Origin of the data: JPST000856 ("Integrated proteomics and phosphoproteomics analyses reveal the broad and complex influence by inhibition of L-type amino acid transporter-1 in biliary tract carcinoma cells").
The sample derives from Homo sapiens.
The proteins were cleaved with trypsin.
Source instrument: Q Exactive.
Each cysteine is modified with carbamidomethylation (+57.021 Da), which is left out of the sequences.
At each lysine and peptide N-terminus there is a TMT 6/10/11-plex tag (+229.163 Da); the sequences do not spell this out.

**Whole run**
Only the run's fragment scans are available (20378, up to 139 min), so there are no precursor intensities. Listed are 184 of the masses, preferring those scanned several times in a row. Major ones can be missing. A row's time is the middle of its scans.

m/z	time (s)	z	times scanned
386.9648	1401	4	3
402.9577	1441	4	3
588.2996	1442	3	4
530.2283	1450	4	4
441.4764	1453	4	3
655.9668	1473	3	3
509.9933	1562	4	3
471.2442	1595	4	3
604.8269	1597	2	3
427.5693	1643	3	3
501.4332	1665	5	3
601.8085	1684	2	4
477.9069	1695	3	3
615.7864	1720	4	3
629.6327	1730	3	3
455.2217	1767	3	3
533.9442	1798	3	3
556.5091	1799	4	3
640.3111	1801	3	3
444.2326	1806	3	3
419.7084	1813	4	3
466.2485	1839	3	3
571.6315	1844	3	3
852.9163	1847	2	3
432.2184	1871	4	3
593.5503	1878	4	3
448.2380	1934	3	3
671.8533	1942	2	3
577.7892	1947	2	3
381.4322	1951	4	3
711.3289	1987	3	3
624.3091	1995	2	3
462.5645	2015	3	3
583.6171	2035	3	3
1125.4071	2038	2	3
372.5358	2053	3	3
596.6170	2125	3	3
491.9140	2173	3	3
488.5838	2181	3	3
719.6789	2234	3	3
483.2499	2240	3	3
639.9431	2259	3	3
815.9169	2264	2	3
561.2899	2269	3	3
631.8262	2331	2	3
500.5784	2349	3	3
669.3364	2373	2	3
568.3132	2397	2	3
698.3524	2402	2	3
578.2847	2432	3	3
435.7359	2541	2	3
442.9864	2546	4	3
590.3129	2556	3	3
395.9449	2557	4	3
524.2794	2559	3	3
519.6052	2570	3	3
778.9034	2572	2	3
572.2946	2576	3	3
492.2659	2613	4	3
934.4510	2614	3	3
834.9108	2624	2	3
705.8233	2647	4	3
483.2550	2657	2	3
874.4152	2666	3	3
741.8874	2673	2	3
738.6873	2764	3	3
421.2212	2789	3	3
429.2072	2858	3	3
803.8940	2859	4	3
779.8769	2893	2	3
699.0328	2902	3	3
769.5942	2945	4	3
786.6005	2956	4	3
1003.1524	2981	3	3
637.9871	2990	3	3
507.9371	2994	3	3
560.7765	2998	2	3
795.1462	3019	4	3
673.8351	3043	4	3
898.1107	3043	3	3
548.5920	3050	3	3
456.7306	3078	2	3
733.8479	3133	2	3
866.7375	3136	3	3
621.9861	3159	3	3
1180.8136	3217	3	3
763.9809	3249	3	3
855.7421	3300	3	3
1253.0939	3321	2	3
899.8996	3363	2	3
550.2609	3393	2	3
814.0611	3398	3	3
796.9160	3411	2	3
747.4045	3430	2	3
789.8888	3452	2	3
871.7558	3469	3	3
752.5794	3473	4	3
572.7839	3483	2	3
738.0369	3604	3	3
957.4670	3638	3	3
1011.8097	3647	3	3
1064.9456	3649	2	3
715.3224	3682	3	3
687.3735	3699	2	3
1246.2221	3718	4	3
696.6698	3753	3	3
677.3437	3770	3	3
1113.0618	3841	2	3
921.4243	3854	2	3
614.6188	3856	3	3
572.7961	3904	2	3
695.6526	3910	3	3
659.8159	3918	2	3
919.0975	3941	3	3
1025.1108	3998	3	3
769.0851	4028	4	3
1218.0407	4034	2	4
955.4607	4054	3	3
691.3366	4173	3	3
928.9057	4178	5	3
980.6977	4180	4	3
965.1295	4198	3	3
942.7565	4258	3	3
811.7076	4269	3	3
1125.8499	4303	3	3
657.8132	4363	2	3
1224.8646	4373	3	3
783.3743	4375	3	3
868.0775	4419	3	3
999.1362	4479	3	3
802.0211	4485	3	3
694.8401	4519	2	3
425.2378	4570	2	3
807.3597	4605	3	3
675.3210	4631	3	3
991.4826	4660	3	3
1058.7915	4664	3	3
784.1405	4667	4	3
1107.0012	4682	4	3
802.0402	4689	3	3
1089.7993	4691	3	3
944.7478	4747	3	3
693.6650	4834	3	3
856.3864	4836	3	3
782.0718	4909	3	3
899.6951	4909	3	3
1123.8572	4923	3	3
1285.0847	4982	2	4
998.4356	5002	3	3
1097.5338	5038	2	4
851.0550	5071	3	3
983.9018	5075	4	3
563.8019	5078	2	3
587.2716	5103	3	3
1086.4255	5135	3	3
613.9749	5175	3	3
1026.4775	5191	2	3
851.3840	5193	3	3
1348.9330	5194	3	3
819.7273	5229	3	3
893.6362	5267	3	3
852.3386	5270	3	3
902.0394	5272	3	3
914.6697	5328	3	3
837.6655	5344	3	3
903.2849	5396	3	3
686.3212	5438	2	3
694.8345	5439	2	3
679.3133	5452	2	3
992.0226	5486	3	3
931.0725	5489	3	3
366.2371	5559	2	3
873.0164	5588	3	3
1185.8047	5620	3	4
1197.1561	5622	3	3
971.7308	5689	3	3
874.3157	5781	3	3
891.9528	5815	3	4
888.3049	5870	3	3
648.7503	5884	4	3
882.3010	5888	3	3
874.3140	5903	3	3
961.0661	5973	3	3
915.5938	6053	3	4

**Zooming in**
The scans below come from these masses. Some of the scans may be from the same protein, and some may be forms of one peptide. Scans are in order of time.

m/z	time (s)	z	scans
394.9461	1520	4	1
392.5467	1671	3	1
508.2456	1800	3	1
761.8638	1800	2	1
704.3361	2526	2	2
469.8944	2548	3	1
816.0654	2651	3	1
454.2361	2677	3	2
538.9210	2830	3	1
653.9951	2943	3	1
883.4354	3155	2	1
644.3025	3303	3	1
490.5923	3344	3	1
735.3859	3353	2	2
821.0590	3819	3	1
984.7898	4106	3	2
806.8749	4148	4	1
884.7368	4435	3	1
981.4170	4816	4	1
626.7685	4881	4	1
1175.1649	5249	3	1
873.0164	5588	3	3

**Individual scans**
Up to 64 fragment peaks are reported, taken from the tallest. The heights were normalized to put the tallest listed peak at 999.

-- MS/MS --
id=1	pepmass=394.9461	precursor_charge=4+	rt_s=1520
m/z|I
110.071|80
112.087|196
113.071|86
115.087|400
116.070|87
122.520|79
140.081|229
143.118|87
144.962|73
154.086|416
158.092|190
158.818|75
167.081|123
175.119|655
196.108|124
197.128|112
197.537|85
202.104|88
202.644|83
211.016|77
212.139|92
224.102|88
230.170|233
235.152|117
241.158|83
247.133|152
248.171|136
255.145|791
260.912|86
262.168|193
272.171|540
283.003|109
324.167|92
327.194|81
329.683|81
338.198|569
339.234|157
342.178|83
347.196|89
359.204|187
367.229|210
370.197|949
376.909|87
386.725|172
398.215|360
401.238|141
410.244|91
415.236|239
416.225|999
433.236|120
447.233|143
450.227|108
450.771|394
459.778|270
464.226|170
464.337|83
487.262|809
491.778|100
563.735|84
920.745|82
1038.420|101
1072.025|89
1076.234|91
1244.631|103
Annotated peaks: 175.119 = y1 +R, 272.171 = y2 +P, 359.204 = y3 +S, 416.225 = y4 +G, 487.262 = y5 +A, 367.229 = b1 +H, 262.168 = b2++ +R, 158.092 = y1-NH3, 255.145 = y2-NH3, 342.178 = y3-NH3, 398.215 = y4-H2O, 370.197 = b4-H3PO4++, 447.233 = b6-H3PO4++, 339.234 = a1, 110.071 = immonium H, 112.087 = immonium R-NH3, 230.170 = intact tag
Proposed peptide: HRM[Oxidation]S[Phospho]PGVAGSPR
Confidence in the match: secure
From: Nuclear receptor coactivator 2 (NCOA2, Q15596)

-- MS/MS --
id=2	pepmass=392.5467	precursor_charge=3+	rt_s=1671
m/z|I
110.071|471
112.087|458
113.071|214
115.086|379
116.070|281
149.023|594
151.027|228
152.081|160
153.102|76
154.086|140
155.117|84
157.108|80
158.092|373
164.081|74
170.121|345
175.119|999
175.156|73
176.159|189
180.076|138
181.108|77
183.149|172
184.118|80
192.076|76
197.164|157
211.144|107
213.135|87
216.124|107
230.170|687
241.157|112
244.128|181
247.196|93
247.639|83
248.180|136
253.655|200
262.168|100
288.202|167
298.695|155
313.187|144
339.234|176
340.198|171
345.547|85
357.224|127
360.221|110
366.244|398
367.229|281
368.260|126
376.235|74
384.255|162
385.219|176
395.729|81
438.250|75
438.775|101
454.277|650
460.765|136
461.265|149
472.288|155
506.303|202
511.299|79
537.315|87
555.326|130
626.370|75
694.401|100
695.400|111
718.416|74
Annotated peaks: 175.119 = y1 +R, 288.202 = y2 +L, 367.229 = b1 +H, 184.118 = b1++, 262.168 = b2++ +R, 157.108 = y1-H2O, 158.092 = y1-NH3, 357.224 = y3-H3PO4, 454.277 = y4-H3PO4, 555.326 = y5-H3PO4, 506.303 = b2-NH3, 253.655 = b2-NH3++, 395.729 = b5-H3PO4++, 339.234 = a1, 110.071 = immonium H, 112.087 = immonium R-NH3, 230.170 = intact tag
Proposed peptide: HRTPS[Phospho]LR
Confidence in the match: uncertain
Alternative assignments: HRT[Phospho]PSLR (uncertain)
Same sequence; the site is what is uncertain.
From: Isoform Gamma of Paxillin (PXN, P49023-3)

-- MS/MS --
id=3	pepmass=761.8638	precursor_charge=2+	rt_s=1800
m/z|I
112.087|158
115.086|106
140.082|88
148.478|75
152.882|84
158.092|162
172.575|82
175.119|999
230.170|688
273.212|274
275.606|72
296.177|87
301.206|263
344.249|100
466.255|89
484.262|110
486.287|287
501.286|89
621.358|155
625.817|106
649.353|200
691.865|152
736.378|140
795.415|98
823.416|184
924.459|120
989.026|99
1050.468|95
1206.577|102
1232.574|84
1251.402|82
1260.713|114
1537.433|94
Annotated peaks: 175.119 = y1 +R, 301.206 = b1 +A, 486.287 = b3 +AN, 649.353 = b4 +Y, 736.378 = b5 +S, 823.416 = b6 +S, 924.459 = b7 +T, 158.092 = y1-NH3, 501.286 = y4-H3PO4, 625.817 = b10-H3PO4++, 273.212 = a1, 344.249 = a2, 621.358 = a4, 795.415 = a6, 112.087 = immonium R-NH3, 230.170 = intact tag
Proposed peptide: AANYSSTS[Phospho]TRR
Confidence in the match: uncertain
Alternative assignments: AANYSSTST[Phospho]RR (outside chance)
Same sequence; the site is what is uncertain.
From: Transmembrane protein 43 (TMEM43, Q9BTV4)

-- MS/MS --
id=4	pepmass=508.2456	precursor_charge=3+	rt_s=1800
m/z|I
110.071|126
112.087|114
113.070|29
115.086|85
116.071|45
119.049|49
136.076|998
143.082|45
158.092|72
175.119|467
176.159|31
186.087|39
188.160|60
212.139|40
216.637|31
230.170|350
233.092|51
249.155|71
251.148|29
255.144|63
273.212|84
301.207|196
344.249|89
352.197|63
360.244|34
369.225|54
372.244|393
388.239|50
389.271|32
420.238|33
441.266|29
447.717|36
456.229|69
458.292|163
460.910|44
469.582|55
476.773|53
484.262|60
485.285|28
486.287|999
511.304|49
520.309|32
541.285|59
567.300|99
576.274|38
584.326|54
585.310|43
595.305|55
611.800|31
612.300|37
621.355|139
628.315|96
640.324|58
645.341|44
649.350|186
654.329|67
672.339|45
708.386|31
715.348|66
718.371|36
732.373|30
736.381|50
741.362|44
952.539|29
Annotated peaks: 175.119 = y1 +R, 216.637 = y3++ +TR, 301.207 = b1 +A, 372.244 = b2 +A, 486.287 = b3 +N, 649.350 = b4 +Y, 736.381 = b5 +S, 158.092 = y1-NH3, 251.148 = y4-H3PO4++, 718.371 = b5-H2O, 273.212 = a1, 344.249 = a2, 458.292 = a3, 621.355 = a4, 708.386 = a5, 186.087 = AN internal, 112.087 = immonium R-NH3, 136.076 = immonium Y, 230.170 = intact tag
Proposed peptide: AANYSSTS[Phospho]TRR
Confidence in the match: favoured
Alternative assignments: AANYSSTST[Phospho]RR (outside chance); AANYSS[Phospho]TSTRR (outside chance); AANYSST[Phospho]STRR (outside chance)
Same sequence; the site is what is uncertain.
From: Transmembrane protein 43 (TMEM43, Q9BTV4)

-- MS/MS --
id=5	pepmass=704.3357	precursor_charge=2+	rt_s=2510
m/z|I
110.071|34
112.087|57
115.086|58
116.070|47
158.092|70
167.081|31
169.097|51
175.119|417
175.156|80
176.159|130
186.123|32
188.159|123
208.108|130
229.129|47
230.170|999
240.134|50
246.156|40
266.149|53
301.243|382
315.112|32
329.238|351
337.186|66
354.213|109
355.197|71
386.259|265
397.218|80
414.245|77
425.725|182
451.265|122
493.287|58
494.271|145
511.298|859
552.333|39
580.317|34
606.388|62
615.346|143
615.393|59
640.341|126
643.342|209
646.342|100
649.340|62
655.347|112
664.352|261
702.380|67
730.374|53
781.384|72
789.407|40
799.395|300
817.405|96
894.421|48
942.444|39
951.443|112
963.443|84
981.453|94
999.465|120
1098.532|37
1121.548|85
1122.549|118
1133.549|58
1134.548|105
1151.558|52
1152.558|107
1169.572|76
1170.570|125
Annotated peaks: 175.119 = y1 +R, 246.156 = y2 +A, 414.245 = y4 +PA, 511.298 = y5 +P, 329.238 = b1 +V, 386.259 = b2 +G, 643.342 = b4 +PC, 730.374 = b5 +S, 158.092 = y1-NH3, 229.129 = y2-NH3, 397.218 = y4-NH3, 494.271 = y5-NH3, 580.317 = y6-H3PO4, 981.453 = y10-H3PO4, 799.395 = b6-H3PO4, 301.243 = a1, 615.346 = a4, 702.380 = a5, 655.347 = precursor-H3PO4++, 169.097 = PA internal, 240.134 = PAA internal, 266.149 = PPA internal, 315.112 = GPC internal, 337.186 = PPAA internal, 112.087 = immonium R-NH3, 230.170 = intact tag
Proposed peptide: VGPCSS[Phospho]PPAAR
Confidence in the match: secure
From: Disks large homolog 5 (DLG5, Q8TDM6)

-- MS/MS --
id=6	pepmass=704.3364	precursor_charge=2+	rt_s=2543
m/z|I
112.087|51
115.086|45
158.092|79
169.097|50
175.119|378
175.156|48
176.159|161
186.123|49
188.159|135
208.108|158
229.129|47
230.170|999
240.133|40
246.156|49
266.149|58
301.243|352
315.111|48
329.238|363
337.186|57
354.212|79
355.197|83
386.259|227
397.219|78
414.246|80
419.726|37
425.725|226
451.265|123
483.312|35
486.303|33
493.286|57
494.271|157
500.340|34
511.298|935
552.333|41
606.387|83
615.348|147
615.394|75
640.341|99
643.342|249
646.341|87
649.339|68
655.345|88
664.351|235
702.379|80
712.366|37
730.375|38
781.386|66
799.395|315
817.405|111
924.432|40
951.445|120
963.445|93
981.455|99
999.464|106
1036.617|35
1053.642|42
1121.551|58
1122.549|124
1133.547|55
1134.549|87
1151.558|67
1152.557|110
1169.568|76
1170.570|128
Same precursor as scan 5. The peaks in common include scan 5's b1, b2, b4, b5, y1, y2, y4 and y5.
Annotated peaks: 175.119 = y1 +R, 246.156 = y2 +A, 414.246 = y4 +PA, 511.298 = y5 +P, 329.238 = b1 +V, 386.259 = b2 +G, 483.312 = b3 +P, 643.342 = b4 +C, 730.375 = b5 +S, 158.092 = y1-NH3, 229.129 = y2-NH3, 397.219 = y4-NH3, 494.271 = y5-NH3, 924.432 = y9-H3PO4, 981.455 = y10-H3PO4, 712.366 = b5-H2O, 799.395 = b6-H3PO4, 301.243 = a1, 615.348 = a4, 702.379 = a5, 655.345 = precursor-H3PO4++, 169.097 = PA internal, 240.133 = PAA internal, 266.149 = PPA internal, 315.111 = GPC internal, 337.186 = PPAA internal, 112.087 = immonium R-NH3, 230.170 = intact tag
Proposed peptide: VGPCSS[Phospho]PPAAR
Confidence in the match: secure
From: Disks large homolog 5 (DLG5, Q8TDM6)

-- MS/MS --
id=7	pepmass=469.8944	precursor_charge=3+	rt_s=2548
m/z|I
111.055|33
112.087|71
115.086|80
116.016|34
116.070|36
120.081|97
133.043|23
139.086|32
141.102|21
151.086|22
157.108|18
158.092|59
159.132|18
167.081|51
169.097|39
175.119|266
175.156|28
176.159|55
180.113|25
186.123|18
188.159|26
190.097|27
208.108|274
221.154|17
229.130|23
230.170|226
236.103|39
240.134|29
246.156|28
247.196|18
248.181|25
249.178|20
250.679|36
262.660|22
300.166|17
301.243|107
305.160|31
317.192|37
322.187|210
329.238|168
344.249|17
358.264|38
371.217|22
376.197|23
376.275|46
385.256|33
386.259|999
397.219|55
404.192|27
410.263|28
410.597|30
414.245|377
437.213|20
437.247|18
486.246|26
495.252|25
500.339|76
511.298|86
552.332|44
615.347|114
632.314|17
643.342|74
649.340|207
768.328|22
The same neutral mass as scan 6, at another charge and at about the same time. Recurring here: that scan's b1, b2, b4, y1, y2, y4 and y5.
Annotated peaks: 175.119 = y1 +R, 246.156 = y2 +A, 317.192 = y3 +A, 414.245 = y4 +P, 511.298 = y5 +P, 329.238 = b1 +V, 386.259 = b2 +G, 643.342 = b4 +PC, 157.108 = y1-H2O, 158.092 = y1-NH3, 229.130 = y2-NH3, 300.166 = y3-NH3, 397.219 = y4-NH3, 301.243 = a1, 358.264 = a2, 615.347 = a4, 141.102 = PA-CO internal, 169.097 = PA internal, 240.134 = PAA internal, 112.087 = immonium R-NH3, 133.043 = immonium C(cam), 230.170 = intact tag
Proposed peptide: VGPCSS[Phospho]PPAAR
Confidence in the match: probable
Alternative assignments: VGPCS[Phospho]SPPAAR (outside chance)
Same sequence; the site is what is uncertain.
From: Disks large homolog 5 (DLG5, Q8TDM6)

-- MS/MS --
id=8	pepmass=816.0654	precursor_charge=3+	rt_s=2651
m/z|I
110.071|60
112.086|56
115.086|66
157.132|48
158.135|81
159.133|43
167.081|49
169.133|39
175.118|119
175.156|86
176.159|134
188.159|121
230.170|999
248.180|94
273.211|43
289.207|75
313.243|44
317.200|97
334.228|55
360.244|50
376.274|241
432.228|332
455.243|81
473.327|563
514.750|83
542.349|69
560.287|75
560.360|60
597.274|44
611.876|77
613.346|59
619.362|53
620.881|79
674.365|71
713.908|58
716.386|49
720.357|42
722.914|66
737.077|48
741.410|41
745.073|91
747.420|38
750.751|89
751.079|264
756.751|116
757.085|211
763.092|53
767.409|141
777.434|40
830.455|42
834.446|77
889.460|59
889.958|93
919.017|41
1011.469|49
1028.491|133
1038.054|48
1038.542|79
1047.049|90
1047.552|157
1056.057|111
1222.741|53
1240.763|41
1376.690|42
Annotated peaks: 376.274 = y1 +K, 473.327 = y2 +P, 317.200 = b1 +S, 432.228 = b2 +D, 560.287 = b3 +Q, 716.386 = b4 +R, 542.349 = y3-H3PO4, 1222.741 = y9-H3PO4, 611.876 = y9-H3PO4++, 1028.491 = b7-H3PO4, 514.750 = b7-H3PO4++, 720.357 = b11-H3PO4++, 289.207 = a1, 112.086 = immonium R-NH3, 230.170 = intact tag
Proposed peptide: SDQRENS[Phospho]PVQSIRS[Phospho]PK
Confidence in the match: favoured
Alternative assignments: SDQRENS[Phospho]PVQS[Phospho]IRSPK (outside chance)
Same sequence; the site is what is uncertain.
From: Treslin (TICRR, Q7Z2Z1)

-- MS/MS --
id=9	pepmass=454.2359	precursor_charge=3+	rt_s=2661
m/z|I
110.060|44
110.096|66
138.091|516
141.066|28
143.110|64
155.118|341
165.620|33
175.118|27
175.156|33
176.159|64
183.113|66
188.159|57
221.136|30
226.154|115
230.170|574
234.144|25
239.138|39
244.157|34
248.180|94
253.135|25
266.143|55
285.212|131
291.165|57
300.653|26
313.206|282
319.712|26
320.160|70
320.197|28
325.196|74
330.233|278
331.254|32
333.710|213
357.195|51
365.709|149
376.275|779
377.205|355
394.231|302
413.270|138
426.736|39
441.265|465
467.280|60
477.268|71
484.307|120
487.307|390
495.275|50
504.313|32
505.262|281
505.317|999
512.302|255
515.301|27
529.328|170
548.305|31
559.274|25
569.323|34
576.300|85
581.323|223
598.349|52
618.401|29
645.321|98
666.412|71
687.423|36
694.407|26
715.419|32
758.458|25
Annotated peaks: 376.275 = y1 +K, 505.317 = y2 +E, 618.401 = y3 +I, 377.205 = b1 +M[Oxidation], 505.262 = b2 +Q, 576.300 = b3 +A, 487.307 = y2-H2O, 244.157 = y2-H2O++, 687.423 = y4-H3PO4, 758.458 = y5-H3PO4, 441.265 = b2-CH4SO, 512.302 = b3-CH4SO, 559.274 = b3-NH3, 645.321 = b4-H3PO4, 477.268 = a2, 548.305 = a3, 230.170 = intact tag
Proposed peptide: M[Oxidation]QAS[Phospho]IEK
Confidence in the match: secure
From: Nucleophosmin (NPM1, P06748)

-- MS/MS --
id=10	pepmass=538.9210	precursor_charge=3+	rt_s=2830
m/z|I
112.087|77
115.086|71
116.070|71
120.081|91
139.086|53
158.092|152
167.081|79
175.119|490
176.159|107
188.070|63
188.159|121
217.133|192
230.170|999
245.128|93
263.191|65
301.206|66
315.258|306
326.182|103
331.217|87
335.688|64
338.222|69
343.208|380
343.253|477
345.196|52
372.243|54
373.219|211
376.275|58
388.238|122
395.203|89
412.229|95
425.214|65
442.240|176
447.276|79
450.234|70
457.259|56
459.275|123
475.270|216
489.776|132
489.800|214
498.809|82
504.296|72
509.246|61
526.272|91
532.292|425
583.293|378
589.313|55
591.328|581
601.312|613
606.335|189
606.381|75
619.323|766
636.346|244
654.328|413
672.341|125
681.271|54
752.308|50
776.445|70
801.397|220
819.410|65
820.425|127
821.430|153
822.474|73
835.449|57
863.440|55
Annotated peaks: 175.119 = y1 +R, 343.208 = y3 +PA, 681.271 = y6 +GNS[Phospho], 752.308 = y7 +A, 331.217 = b1 +T, 388.238 = b2 +G, 475.270 = b3 +S, 532.292 = b4 +G, 619.323 = b5 +S, 863.440 = b7 +PF, 158.092 = y1-NH3, 326.182 = y3-NH3, 412.229 = y4-H3PO4, 526.272 = y5-H3PO4, 583.293 = y6-H3PO4, 654.328 = y7-H3PO4, 801.397 = y8-H3PO4, 457.259 = b3-H2O, 601.312 = b5-H2O, 447.276 = a3, 504.296 = a4, 591.328 = a5, 835.449 = a7, 217.133 = PF-CO internal, 245.128 = PF internal, 112.087 = immonium R-NH3, 120.081 = immonium F, 230.170 = intact tag
Proposed peptide: TGSGSPFAGNS[Phospho]PAR
Confidence in the match: secure
From: Zinc finger CCCH domain-containing protein 4 (ZC3H4, Q9UPT8)

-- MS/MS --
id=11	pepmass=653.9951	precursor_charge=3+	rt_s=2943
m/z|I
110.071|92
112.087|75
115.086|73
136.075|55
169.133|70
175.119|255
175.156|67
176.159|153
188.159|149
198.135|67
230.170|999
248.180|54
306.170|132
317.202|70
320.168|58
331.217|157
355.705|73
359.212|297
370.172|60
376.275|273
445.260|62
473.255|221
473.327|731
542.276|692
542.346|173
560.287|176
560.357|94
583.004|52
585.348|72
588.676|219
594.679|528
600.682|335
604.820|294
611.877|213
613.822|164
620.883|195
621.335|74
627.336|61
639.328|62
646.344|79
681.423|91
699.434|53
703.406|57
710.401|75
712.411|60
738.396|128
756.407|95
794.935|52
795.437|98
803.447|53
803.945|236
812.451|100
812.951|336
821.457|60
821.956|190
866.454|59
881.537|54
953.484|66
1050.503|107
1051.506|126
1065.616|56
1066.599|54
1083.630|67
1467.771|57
Annotated peaks: 376.275 = y1 +K, 473.327 = y2 +P, 560.357 = y3 +S, 359.212 = b1 +E, 473.255 = b2 +N, 542.346 = y3-H2O, 699.434 = y4-NH3, 611.877 = y9-H3PO4++, 542.276 = b3-H3PO4, 639.328 = b4-H3PO4, 738.396 = b5-H3PO4, 866.454 = b6-H3PO4, 331.217 = a1, 445.260 = a2, 621.335 = precursor-H3PO4+++, 112.087 = immonium R-NH3, 230.170 = intact tag
Proposed peptide: ENS[Phospho]PVQS[Phospho]IRSPK
Confidence in the match: uncertain
Alternative assignments: ENS[Phospho]PVQSIRS[Phospho]PK (outside chance); ENSPVQS[Phospho]IRS[Phospho]PK (outside chance)
Same sequence; the site is what is uncertain.
From: Treslin (TICRR, Q7Z2Z1)

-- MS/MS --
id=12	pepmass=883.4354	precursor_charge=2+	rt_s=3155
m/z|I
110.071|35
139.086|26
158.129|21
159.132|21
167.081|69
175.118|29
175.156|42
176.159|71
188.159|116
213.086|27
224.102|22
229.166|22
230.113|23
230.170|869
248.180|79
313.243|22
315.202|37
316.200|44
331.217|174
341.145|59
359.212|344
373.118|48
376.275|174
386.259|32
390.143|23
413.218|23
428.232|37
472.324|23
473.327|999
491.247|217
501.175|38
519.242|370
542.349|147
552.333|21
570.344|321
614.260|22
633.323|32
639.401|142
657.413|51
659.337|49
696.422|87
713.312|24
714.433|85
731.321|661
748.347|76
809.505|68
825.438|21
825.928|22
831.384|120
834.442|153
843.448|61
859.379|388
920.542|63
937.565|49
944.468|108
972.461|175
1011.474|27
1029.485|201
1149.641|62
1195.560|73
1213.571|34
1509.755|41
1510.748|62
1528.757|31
Annotated peaks: 376.275 = y1 +K, 473.327 = y2 +P, 359.212 = b1 +E, 519.242 = b2 +C, 731.321 = b4 +PD, 859.379 = b5 +Q, 972.461 = b6 +L, 1029.485 = b7 +G, 542.349 = y3-H3PO4, 639.401 = y4-H3PO4, 696.422 = y5-H3PO4, 809.505 = y6-H3PO4, 937.565 = y7-H3PO4, 1149.641 = y9-H3PO4, 713.312 = b4-H2O, 1011.474 = b7-H2O, 1195.560 = b9-H3PO4, 331.217 = a1, 491.247 = a2, 831.384 = a5, 944.468 = a6, 834.442 = precursor-H3PO4++, 213.086 = PD internal, 341.145 = PDQ internal, 373.118 = CPD internal, 501.175 = CPDQ internal, 230.170 = intact tag
Proposed peptide: ECPDQLGPS[Phospho]PK
Confidence in the match: secure
From: Nuclear receptor coactivator 2 (NCOA2, Q15596)

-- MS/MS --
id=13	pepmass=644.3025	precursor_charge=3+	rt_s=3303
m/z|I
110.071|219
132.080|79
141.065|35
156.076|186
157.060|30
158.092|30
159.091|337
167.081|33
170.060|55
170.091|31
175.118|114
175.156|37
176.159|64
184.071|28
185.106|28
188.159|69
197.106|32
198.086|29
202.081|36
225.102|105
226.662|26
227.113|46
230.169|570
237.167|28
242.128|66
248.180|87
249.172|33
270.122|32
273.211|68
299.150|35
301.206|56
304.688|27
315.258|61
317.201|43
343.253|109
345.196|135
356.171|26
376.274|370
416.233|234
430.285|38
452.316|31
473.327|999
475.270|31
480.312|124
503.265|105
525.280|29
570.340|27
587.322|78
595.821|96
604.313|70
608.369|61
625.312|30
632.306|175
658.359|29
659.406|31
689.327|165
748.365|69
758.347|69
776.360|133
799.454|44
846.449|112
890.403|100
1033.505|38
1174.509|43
Annotated peaks: 376.274 = y1 +K, 473.327 = y2 +P, 237.167 = y2++, 659.406 = y3 +W, 301.206 = b1 +A, 416.233 = b2 +D, 503.265 = b3 +S, 632.306 = b4 +E, 689.327 = b5 +G, 776.360 = b6 +S, 890.403 = b7 +N, 1174.509 = b11-H3PO4, 273.211 = a1, 475.270 = a3, 604.313 = a4, 748.365 = a6, 184.071 = SN-H2O internal, 202.081 = SN internal, 159.091 = immonium W, 230.169 = intact tag
Proposed peptide: ADSEGSNSGGT[Phospho]WPK
Confidence in the match: favoured
Alternative assignments: ADSEGSNS[Phospho]GGTWPK (outside chance)
Same sequence; the site is what is uncertain.
From: Disks large homolog 5 (DLG5, Q8TDM6)

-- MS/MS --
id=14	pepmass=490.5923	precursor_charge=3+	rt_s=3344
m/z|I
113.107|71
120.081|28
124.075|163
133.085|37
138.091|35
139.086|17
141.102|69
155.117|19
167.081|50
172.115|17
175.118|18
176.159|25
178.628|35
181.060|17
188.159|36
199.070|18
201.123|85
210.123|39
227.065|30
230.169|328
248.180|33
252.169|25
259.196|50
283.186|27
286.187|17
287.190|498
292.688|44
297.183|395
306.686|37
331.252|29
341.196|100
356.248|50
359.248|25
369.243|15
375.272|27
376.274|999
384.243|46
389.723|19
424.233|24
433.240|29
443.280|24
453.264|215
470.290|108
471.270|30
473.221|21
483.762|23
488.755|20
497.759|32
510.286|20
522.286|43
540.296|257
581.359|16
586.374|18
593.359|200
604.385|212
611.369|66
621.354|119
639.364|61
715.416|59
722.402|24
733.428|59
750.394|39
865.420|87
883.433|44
Annotated peaks: 376.274 = y1 +K, 604.385 = y3 +DI, 733.428 = y4 +E, 287.190 = b1 +G, 384.243 = b2 +P, 471.270 = b3 +S, 359.248 = y1-NH3, 586.374 = y3-H2O, 715.416 = y4-H2O, 453.264 = b3-H2O, 540.296 = b4-H3PO4, 639.364 = b5-H3PO4, 883.433 = b7-H3PO4, 259.196 = a1, 356.248 = a2, 443.280 = a3, 230.169 = intact tag
Proposed peptide: GPSS[Phospho]VEDIK
Confidence in the match: favoured
Alternative assignments: GPS[Phospho]SVEDIK (outside chance)
Same sequence; the site is what is uncertain.
From: Nucleophosmin (NPM1, P06748)

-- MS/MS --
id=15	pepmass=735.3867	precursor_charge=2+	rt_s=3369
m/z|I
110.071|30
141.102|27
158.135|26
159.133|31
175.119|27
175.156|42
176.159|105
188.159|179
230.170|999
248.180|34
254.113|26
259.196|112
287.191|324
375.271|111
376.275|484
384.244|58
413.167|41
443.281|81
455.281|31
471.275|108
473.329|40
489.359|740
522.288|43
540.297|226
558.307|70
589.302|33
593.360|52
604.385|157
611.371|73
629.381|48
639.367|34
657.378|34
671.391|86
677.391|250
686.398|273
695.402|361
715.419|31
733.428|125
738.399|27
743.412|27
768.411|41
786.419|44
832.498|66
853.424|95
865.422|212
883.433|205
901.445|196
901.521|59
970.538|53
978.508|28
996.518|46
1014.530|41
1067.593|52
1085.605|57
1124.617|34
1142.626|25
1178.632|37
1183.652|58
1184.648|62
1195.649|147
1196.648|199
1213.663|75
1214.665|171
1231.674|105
Annotated peaks: 376.275 = y1 +K, 489.359 = y2 +I, 604.385 = y3 +D, 733.428 = y4 +E, 832.498 = y5 +V, 287.191 = b1 +G, 384.244 = b2 +P, 471.275 = b3 +S, 715.419 = y4-H2O, 901.521 = y6-H3PO4, 1085.605 = y8-H3PO4, 540.297 = b4-H3PO4, 639.367 = b5-H3PO4, 768.411 = b6-H3PO4, 883.433 = b7-H3PO4, 996.518 = b8-H3PO4, 259.196 = a1, 443.281 = a3, 686.398 = precursor-H3PO4++, 230.170 = intact tag
Proposed peptide: GPSS[Phospho]VEDIK
Confidence in the match: secure
From: Nucleophosmin (NPM1, P06748)

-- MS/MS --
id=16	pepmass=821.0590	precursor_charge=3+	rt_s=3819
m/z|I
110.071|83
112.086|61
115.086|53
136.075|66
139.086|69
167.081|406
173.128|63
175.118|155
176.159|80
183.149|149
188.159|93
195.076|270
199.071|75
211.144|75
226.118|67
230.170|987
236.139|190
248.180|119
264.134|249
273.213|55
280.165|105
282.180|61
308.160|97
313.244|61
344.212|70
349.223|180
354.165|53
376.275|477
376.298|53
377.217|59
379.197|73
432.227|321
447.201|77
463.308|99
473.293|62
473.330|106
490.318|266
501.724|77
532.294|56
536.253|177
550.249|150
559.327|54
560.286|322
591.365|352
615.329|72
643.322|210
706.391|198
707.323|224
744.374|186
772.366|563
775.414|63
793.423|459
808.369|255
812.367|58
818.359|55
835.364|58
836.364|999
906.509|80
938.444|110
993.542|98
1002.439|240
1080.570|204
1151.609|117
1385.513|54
Annotated peaks: 376.275 = y1 +K, 490.318 = y2 +N, 591.365 = y3 +T, 706.391 = y4 +D, 793.423 = y5 +S, 906.509 = y6 +L, 993.542 = y7 +S, 1080.570 = y8 +S, 1151.609 = y9 +A, 432.227 = b2 +SD, 560.286 = b3 +Q, 707.323 = b4 +M[Oxidation], 836.364 = b5 +E, 473.293 = y2-NH3, 775.414 = y5-H2O, 643.322 = b4-CH4SO, 772.366 = b5-CH4SO, 818.359 = b5-H2O, 1002.439 = b7-H3PO4, 532.294 = a3, 808.369 = a5, 183.149 = PL-CO internal, 211.144 = PL internal, 282.180 = PLA internal, 230.170 = intact tag
Proposed peptide: SDQM[Oxidation]EPS[Phospho]PLASSLSDTNK
Confidence in the match: secure
From: Nuclear receptor coactivator 2 (NCOA2, Q15596)

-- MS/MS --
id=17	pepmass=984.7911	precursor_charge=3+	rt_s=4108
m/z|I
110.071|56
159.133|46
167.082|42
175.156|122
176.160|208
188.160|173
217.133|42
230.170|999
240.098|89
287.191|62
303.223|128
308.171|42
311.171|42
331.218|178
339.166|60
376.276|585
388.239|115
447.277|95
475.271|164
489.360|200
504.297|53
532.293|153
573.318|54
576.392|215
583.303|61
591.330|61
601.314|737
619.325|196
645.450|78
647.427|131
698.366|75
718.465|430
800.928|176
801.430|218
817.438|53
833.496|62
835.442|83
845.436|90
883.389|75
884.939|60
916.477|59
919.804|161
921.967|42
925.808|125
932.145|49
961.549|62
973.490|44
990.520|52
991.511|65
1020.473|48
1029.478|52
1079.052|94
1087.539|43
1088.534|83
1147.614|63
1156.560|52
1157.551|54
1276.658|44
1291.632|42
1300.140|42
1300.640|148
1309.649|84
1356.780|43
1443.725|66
Relative to scan 10, the neutral mass is about 1337.61 Da heavier. Recurring here: scan 10's b1, b2, b3 and b4.
Annotated peaks: 376.276 = y1 +K, 489.360 = y2 +L, 576.392 = y3 +S, 647.427 = y4 +A, 718.465 = y5 +A, 833.496 = y6 +D, 961.549 = y7 +Q, 1147.614 = y9 +GE, 1276.658 = y10 +E, 800.928 = y13++ +PAR, 331.218 = b1 +T, 388.239 = b2 +G, 475.271 = b3 +S, 532.293 = b4 +G, 835.442 = y14-H3PO4++, 601.314 = b5-H3PO4, 698.366 = b6-H3PO4, 845.436 = b7-H3PO4, 916.477 = b8-H3PO4, 973.490 = b9-H3PO4, 1087.539 = b10-H3PO4, 303.223 = a1, 447.277 = a3, 504.297 = a4, 230.170 = intact tag, 801.430 = y13++ iso1
Proposed peptide: TGSGS[Phospho]PFAGNS[Phospho]PAREGEQDAASLK
Confidence in the match: secure
From: Zinc finger CCCH domain-containing protein 4 (ZC3H4, Q9UPT8)

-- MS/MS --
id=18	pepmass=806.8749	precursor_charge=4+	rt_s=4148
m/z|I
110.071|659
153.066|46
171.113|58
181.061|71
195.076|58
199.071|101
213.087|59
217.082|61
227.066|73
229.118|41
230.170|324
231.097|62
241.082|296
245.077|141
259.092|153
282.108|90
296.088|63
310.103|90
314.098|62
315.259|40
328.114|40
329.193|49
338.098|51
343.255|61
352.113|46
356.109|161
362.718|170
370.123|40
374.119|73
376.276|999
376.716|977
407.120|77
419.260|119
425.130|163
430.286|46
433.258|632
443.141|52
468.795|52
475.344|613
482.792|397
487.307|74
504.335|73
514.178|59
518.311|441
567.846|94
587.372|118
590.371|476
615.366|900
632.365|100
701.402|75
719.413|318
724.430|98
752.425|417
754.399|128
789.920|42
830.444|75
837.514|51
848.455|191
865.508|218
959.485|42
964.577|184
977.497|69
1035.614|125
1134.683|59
Annotated peaks: 376.276 = y1 +K, 475.344 = y2 +V, 590.371 = y3 +D, 719.413 = y4 +E, 848.455 = y5 +E, 977.497 = y6 +E, 343.255 = b1 +I, 430.286 = b2 +S, 487.307 = b3 +G, 615.366 = b4 +Q, 752.425 = b5 +H, 376.716 = b5++, 865.508 = b6 +L, 433.258 = b6++, 964.577 = b7 +V, 482.792 = b7++, 1035.614 = b8 +A, 518.311 = b8++, 1134.683 = b9 +V, 567.846 = b9++, 632.365 = b10++ +E, 754.399 = b12++ +ED, 789.920 = b13++ +A, 701.402 = y4-H2O, 830.444 = y5-H2O, 959.485 = y6-H2O, 315.259 = a1, 587.372 = a4, 724.430 = a5, 837.514 = a6, 171.113 = VA internal, 217.082 = ED-CO internal, 227.066 = ED-H2O internal, 229.118 = VE internal, 231.097 = EE-CO internal, 241.082 = EE-H2O internal, 245.077 = ED internal, 259.092 = EE internal, 356.109 = EED-H2O internal, 374.119 = EED internal, 110.071 = immonium H, 230.170 = intact tag
Proposed peptide: ISGQHLVAVEEDAES[Phospho]EDEEEEDVK
Confidence in the match: secure
From: Nucleophosmin (NPM1, P06748)

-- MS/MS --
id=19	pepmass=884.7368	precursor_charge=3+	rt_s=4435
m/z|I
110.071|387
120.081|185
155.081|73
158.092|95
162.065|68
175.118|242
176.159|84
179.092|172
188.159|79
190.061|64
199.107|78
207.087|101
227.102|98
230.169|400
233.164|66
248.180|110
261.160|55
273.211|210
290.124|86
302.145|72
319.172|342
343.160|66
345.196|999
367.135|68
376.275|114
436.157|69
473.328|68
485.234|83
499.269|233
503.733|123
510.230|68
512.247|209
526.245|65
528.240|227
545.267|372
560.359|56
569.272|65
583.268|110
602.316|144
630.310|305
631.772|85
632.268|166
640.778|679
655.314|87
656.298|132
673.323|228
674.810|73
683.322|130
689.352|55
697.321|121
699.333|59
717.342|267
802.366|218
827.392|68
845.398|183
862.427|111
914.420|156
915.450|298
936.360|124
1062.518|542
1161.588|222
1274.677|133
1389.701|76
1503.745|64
Annotated peaks: 175.118 = y1 +R, 319.172 = y3 +GS, 545.267 = y5 +PE, 673.323 = y6 +Q, 802.366 = y7 +E, 915.450 = y8 +L, 1062.518 = y9 +F, 1161.588 = y10 +V, 1274.677 = y11 +L, 1389.701 = y12 +D, 1503.745 = y13 +N, 345.196 = b1 +D, 499.269 = b3 +PG, 630.310 = b4 +M, 717.342 = b5 +S, 845.398 = b6 +Q, 158.092 = y1-NH3, 302.145 = y3-NH3, 528.240 = y5-NH3, 655.314 = y6-H2O, 656.298 = y6-NH3, 699.333 = b5-H2O, 827.392 = b6-H2O, 914.420 = b7-H3PO4, 526.245 = b8-H3PO4++, 583.268 = b9-H3PO4++, 640.778 = b10-H3PO4++, 697.321 = b11-H3PO4++, 602.316 = a4, 689.352 = a5, 155.081 = PG internal, 199.107 = PE-CO internal, 227.102 = PE internal, 233.164 = FL-CO internal, 261.160 = FL internal, 343.160 = NDL internal, 367.135 = HND internal, 110.071 = immonium H, 120.081 = immonium F, 230.169 = intact tag
Proposed peptide: DPGMSQS[Phospho]HNDLVFLEQPEGSR
Confidence in the match: secure
From: C2 domain-containing protein 2 (C2CD2, Q9Y426)

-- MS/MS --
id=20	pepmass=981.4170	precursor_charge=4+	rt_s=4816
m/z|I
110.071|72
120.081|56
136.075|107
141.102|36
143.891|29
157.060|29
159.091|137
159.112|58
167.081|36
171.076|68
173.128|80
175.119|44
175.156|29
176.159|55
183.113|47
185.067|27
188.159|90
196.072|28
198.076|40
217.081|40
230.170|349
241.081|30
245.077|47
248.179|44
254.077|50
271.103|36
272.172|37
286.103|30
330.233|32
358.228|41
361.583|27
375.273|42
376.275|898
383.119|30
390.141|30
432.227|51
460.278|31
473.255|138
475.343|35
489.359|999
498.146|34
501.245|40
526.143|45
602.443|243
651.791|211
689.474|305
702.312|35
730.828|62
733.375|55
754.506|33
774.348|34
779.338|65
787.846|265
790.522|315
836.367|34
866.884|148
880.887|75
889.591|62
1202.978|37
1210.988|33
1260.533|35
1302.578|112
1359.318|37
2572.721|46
Annotated peaks: 376.275 = y1 +K, 489.359 = y2 +L, 602.443 = y3 +I, 689.474 = y4 +S, 790.522 = y5 +T, 889.591 = y6 +V, 1260.533 = y20++, 358.228 = b1 +Q, 473.255 = b2 +D, 501.245 = b6++, 1302.578 = b9 +EGD, 651.791 = b9++, 702.312 = b10++ +T, 730.828 = b11++ +G, 787.846 = b12++ +N, 880.887 = b13++ +W, 779.338 = b12-NH3++, 330.233 = a1, 217.081 = DT internal, 245.077 = DE internal, 136.075 = immonium Y, 159.091 = immonium W, 230.170 = intact tag
Proposed peptide: QDRENEEGDTGNWYSSDEDEGGS[Phospho]S[Phospho]VTSILK
Confidence in the match: outside chance
Alternative assignments: QDRENEEGDTGNWYS[Phospho]S[Phospho]DEDEGGSSVTSILK (outside chance); QDRENEEGDTGNWYSS[Phospho]DEDEGGSS[Phospho]VTSILK (outside chance); QDRENEEGDTGNWYS[Phospho]SDEDEGGSS[Phospho]VTSILK (outside chance)
Same sequence; the site is what is uncertain.
From: Zinc finger CCCH domain-containing protein 4 (ZC3H4, Q9UPT8), if the peptide is right

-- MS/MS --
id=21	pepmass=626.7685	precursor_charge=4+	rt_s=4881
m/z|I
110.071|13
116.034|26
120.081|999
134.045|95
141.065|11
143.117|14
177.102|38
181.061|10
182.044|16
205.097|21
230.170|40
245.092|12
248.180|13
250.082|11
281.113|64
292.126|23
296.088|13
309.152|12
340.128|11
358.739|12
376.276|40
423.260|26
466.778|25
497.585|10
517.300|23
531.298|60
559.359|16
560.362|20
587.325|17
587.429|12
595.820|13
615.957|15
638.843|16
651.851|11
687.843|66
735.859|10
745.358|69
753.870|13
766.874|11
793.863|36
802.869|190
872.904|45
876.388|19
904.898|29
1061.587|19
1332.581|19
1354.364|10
Annotated peaks: 134.045 = y1 +D, 281.113 = y2 +F, 587.429 = b1 +K, 358.739 = b2++ +E, 423.260 = b3++ +E, 466.778 = b4++ +S, 1061.587 = b5 +E, 531.298 = b5++, 595.820 = b6++ +E, 116.034 = y1-H2O, 687.843 = b8-H3PO4++, 745.358 = b9-H3PO4++, 802.869 = b10-H3PO4++, 876.388 = b11-H3PO4++, 904.898 = b12-H3PO4++, 177.102 = GF-CO internal, 205.097 = GF internal, 120.081 = immonium F, 230.170 = intact tag
Proposed peptide: KEESEES[Phospho]DDDM[Oxidation]GFGLFD
Confidence in the match: secure
From: Large ribosomal subunit protein P2 (RPLP2, P05387) (or a close relative)

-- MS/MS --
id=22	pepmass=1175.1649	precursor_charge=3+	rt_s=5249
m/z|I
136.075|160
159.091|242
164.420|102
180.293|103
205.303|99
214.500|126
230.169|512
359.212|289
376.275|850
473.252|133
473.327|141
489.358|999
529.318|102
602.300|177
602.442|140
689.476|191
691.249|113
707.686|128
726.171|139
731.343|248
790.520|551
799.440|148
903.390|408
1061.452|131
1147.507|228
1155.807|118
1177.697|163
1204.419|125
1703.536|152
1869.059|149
Annotated peaks: 376.275 = y1 +K, 489.358 = y2 +L, 602.442 = y3 +I, 689.476 = y4 +S, 790.520 = y5 +T, 1177.697 = y10, 359.212 = b1 +E, 473.252 = b2 +N, 602.300 = b3 +E, 731.343 = b4 +E, 903.390 = b6 +GD, 1061.452 = b8 +TG, 136.075 = immonium Y, 159.091 = immonium W, 230.169 = intact tag
Proposed peptide: ENEEGDTGNWYS[Phospho]S[Phospho]DEDEGGSSVTSILK
Confidence in the match: outside chance
Alternative assignments: ENEEGDTGNWY[Phospho]SS[Phospho]DEDEGGSSVTSILK (outside chance); ENEEGDTGNWY[Phospho]S[Phospho]SDEDEGGSSVTSILK (outside chance)
Same sequence; the site is what is uncertain.
From: Zinc finger CCCH domain-containing protein 4 (ZC3H4, Q9UPT8), if the peptide is right

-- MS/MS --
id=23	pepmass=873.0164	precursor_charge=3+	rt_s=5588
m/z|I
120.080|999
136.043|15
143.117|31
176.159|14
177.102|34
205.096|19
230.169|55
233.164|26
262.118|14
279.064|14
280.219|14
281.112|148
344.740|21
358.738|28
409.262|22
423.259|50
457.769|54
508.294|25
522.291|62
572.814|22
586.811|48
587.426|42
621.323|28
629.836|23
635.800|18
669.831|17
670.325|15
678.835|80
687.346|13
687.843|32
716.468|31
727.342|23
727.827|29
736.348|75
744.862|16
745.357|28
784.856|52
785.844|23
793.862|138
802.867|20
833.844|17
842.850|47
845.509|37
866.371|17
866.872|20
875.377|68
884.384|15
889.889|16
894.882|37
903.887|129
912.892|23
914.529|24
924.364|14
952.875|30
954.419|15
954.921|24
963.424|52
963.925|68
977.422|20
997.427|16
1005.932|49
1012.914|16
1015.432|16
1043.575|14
Annotated peaks: none
Proposed peptide: unidentified

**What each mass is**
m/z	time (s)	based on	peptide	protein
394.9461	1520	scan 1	HRM[Oxidation]S[Phospho]PGVAGSPR	NCOA2
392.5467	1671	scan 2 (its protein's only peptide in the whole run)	HRTPS[Phospho]LR (site uncertain)	PXN (rests on one peptide)
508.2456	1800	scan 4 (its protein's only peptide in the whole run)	AANYSSTS[Phospho]TRR (site uncertain)	TMEM43 (rests on one peptide)
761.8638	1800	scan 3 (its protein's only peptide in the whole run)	AANYSSTS[Phospho]TRR (site uncertain)	TMEM43 (rests on one peptide)
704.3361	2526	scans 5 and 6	VGPCSS[Phospho]PPAAR	DLG5
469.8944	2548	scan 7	VGPCSS[Phospho]PPAAR (site uncertain)	DLG5
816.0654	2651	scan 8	SDQRENS[Phospho]PVQSIRS[Phospho]PK (site uncertain)	TICRR
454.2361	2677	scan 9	M[Oxidation]QAS[Phospho]IEK	NPM1
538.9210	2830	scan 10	TGSGSPFAGNS[Phospho]PAR	ZC3H4
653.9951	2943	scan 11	ENS[Phospho]PVQS[Phospho]IRSPK (site uncertain)	TICRR
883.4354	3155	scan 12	ECPDQLGPS[Phospho]PK	NCOA2
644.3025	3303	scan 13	ADSEGSNSGGT[Phospho]WPK (site uncertain)	DLG5
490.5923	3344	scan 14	GPSS[Phospho]VEDIK (site uncertain)	NPM1
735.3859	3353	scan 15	GPSS[Phospho]VEDIK	NPM1
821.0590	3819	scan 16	SDQM[Oxidation]EPS[Phospho]PLASSLSDTNK	NCOA2
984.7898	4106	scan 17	TGSGS[Phospho]PFAGNS[Phospho]PAREGEQDAASLK	ZC3H4
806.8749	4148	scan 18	ISGQHLVAVEEDAES[Phospho]EDEEEEDVK	NPM1
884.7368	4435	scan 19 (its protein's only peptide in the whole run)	DPGMSQS[Phospho]HNDLVFLEQPEGSR	C2CD2 (rests on one peptide)
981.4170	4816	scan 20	QDRENEEGDTGNWYSSDEDEGGS[Phospho]S[Phospho]VTSILK (only a guess)	ZC3H4, if the peptide is right
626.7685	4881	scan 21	KEESEES[Phospho]DDDM[Oxidation]GFGLFD	RPLP2 (or a close relative)
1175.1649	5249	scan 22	ENEEGDTGNWYS[Phospho]S[Phospho]DEDEGGSSVTSILK (only a guess)	ZC3H4, if the peptide is right
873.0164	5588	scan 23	unassigned	-

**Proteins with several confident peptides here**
- Scans 1, 12 and 16: 3 peptides of Nuclear receptor coactivator 2 (NCOA2, Q15596). These scans cover residues 21-31, 490-501 and 649-666 of its 1464 residues.
- Scans 5, 6, 7 and 13: 2 peptides of Disks large homolog 5 (DLG5, Q8TDM6). These scans cover residues 936-949 and 1204-1214 of its 1919 residues.
- Scans 8 and 11: 2 peptides of Treslin (TICRR, Q7Z2Z1). These scans cover residues 1051-1066 of its 1910 residues.
- Scans 9, 14, 15 and 18: 3 peptides of Nucleophosmin (NPM1, P06748). These scans cover residues 111-134, 240-248 and 251-257 of its 294 residues.
- Scans 10 and 17: 2 peptides of Zinc finger CCCH domain-containing protein 4 (ZC3H4, Q9UPT8). These scans cover residues 1265-1288 of its 1303 residues. Scans 20 and 22 may belong here too.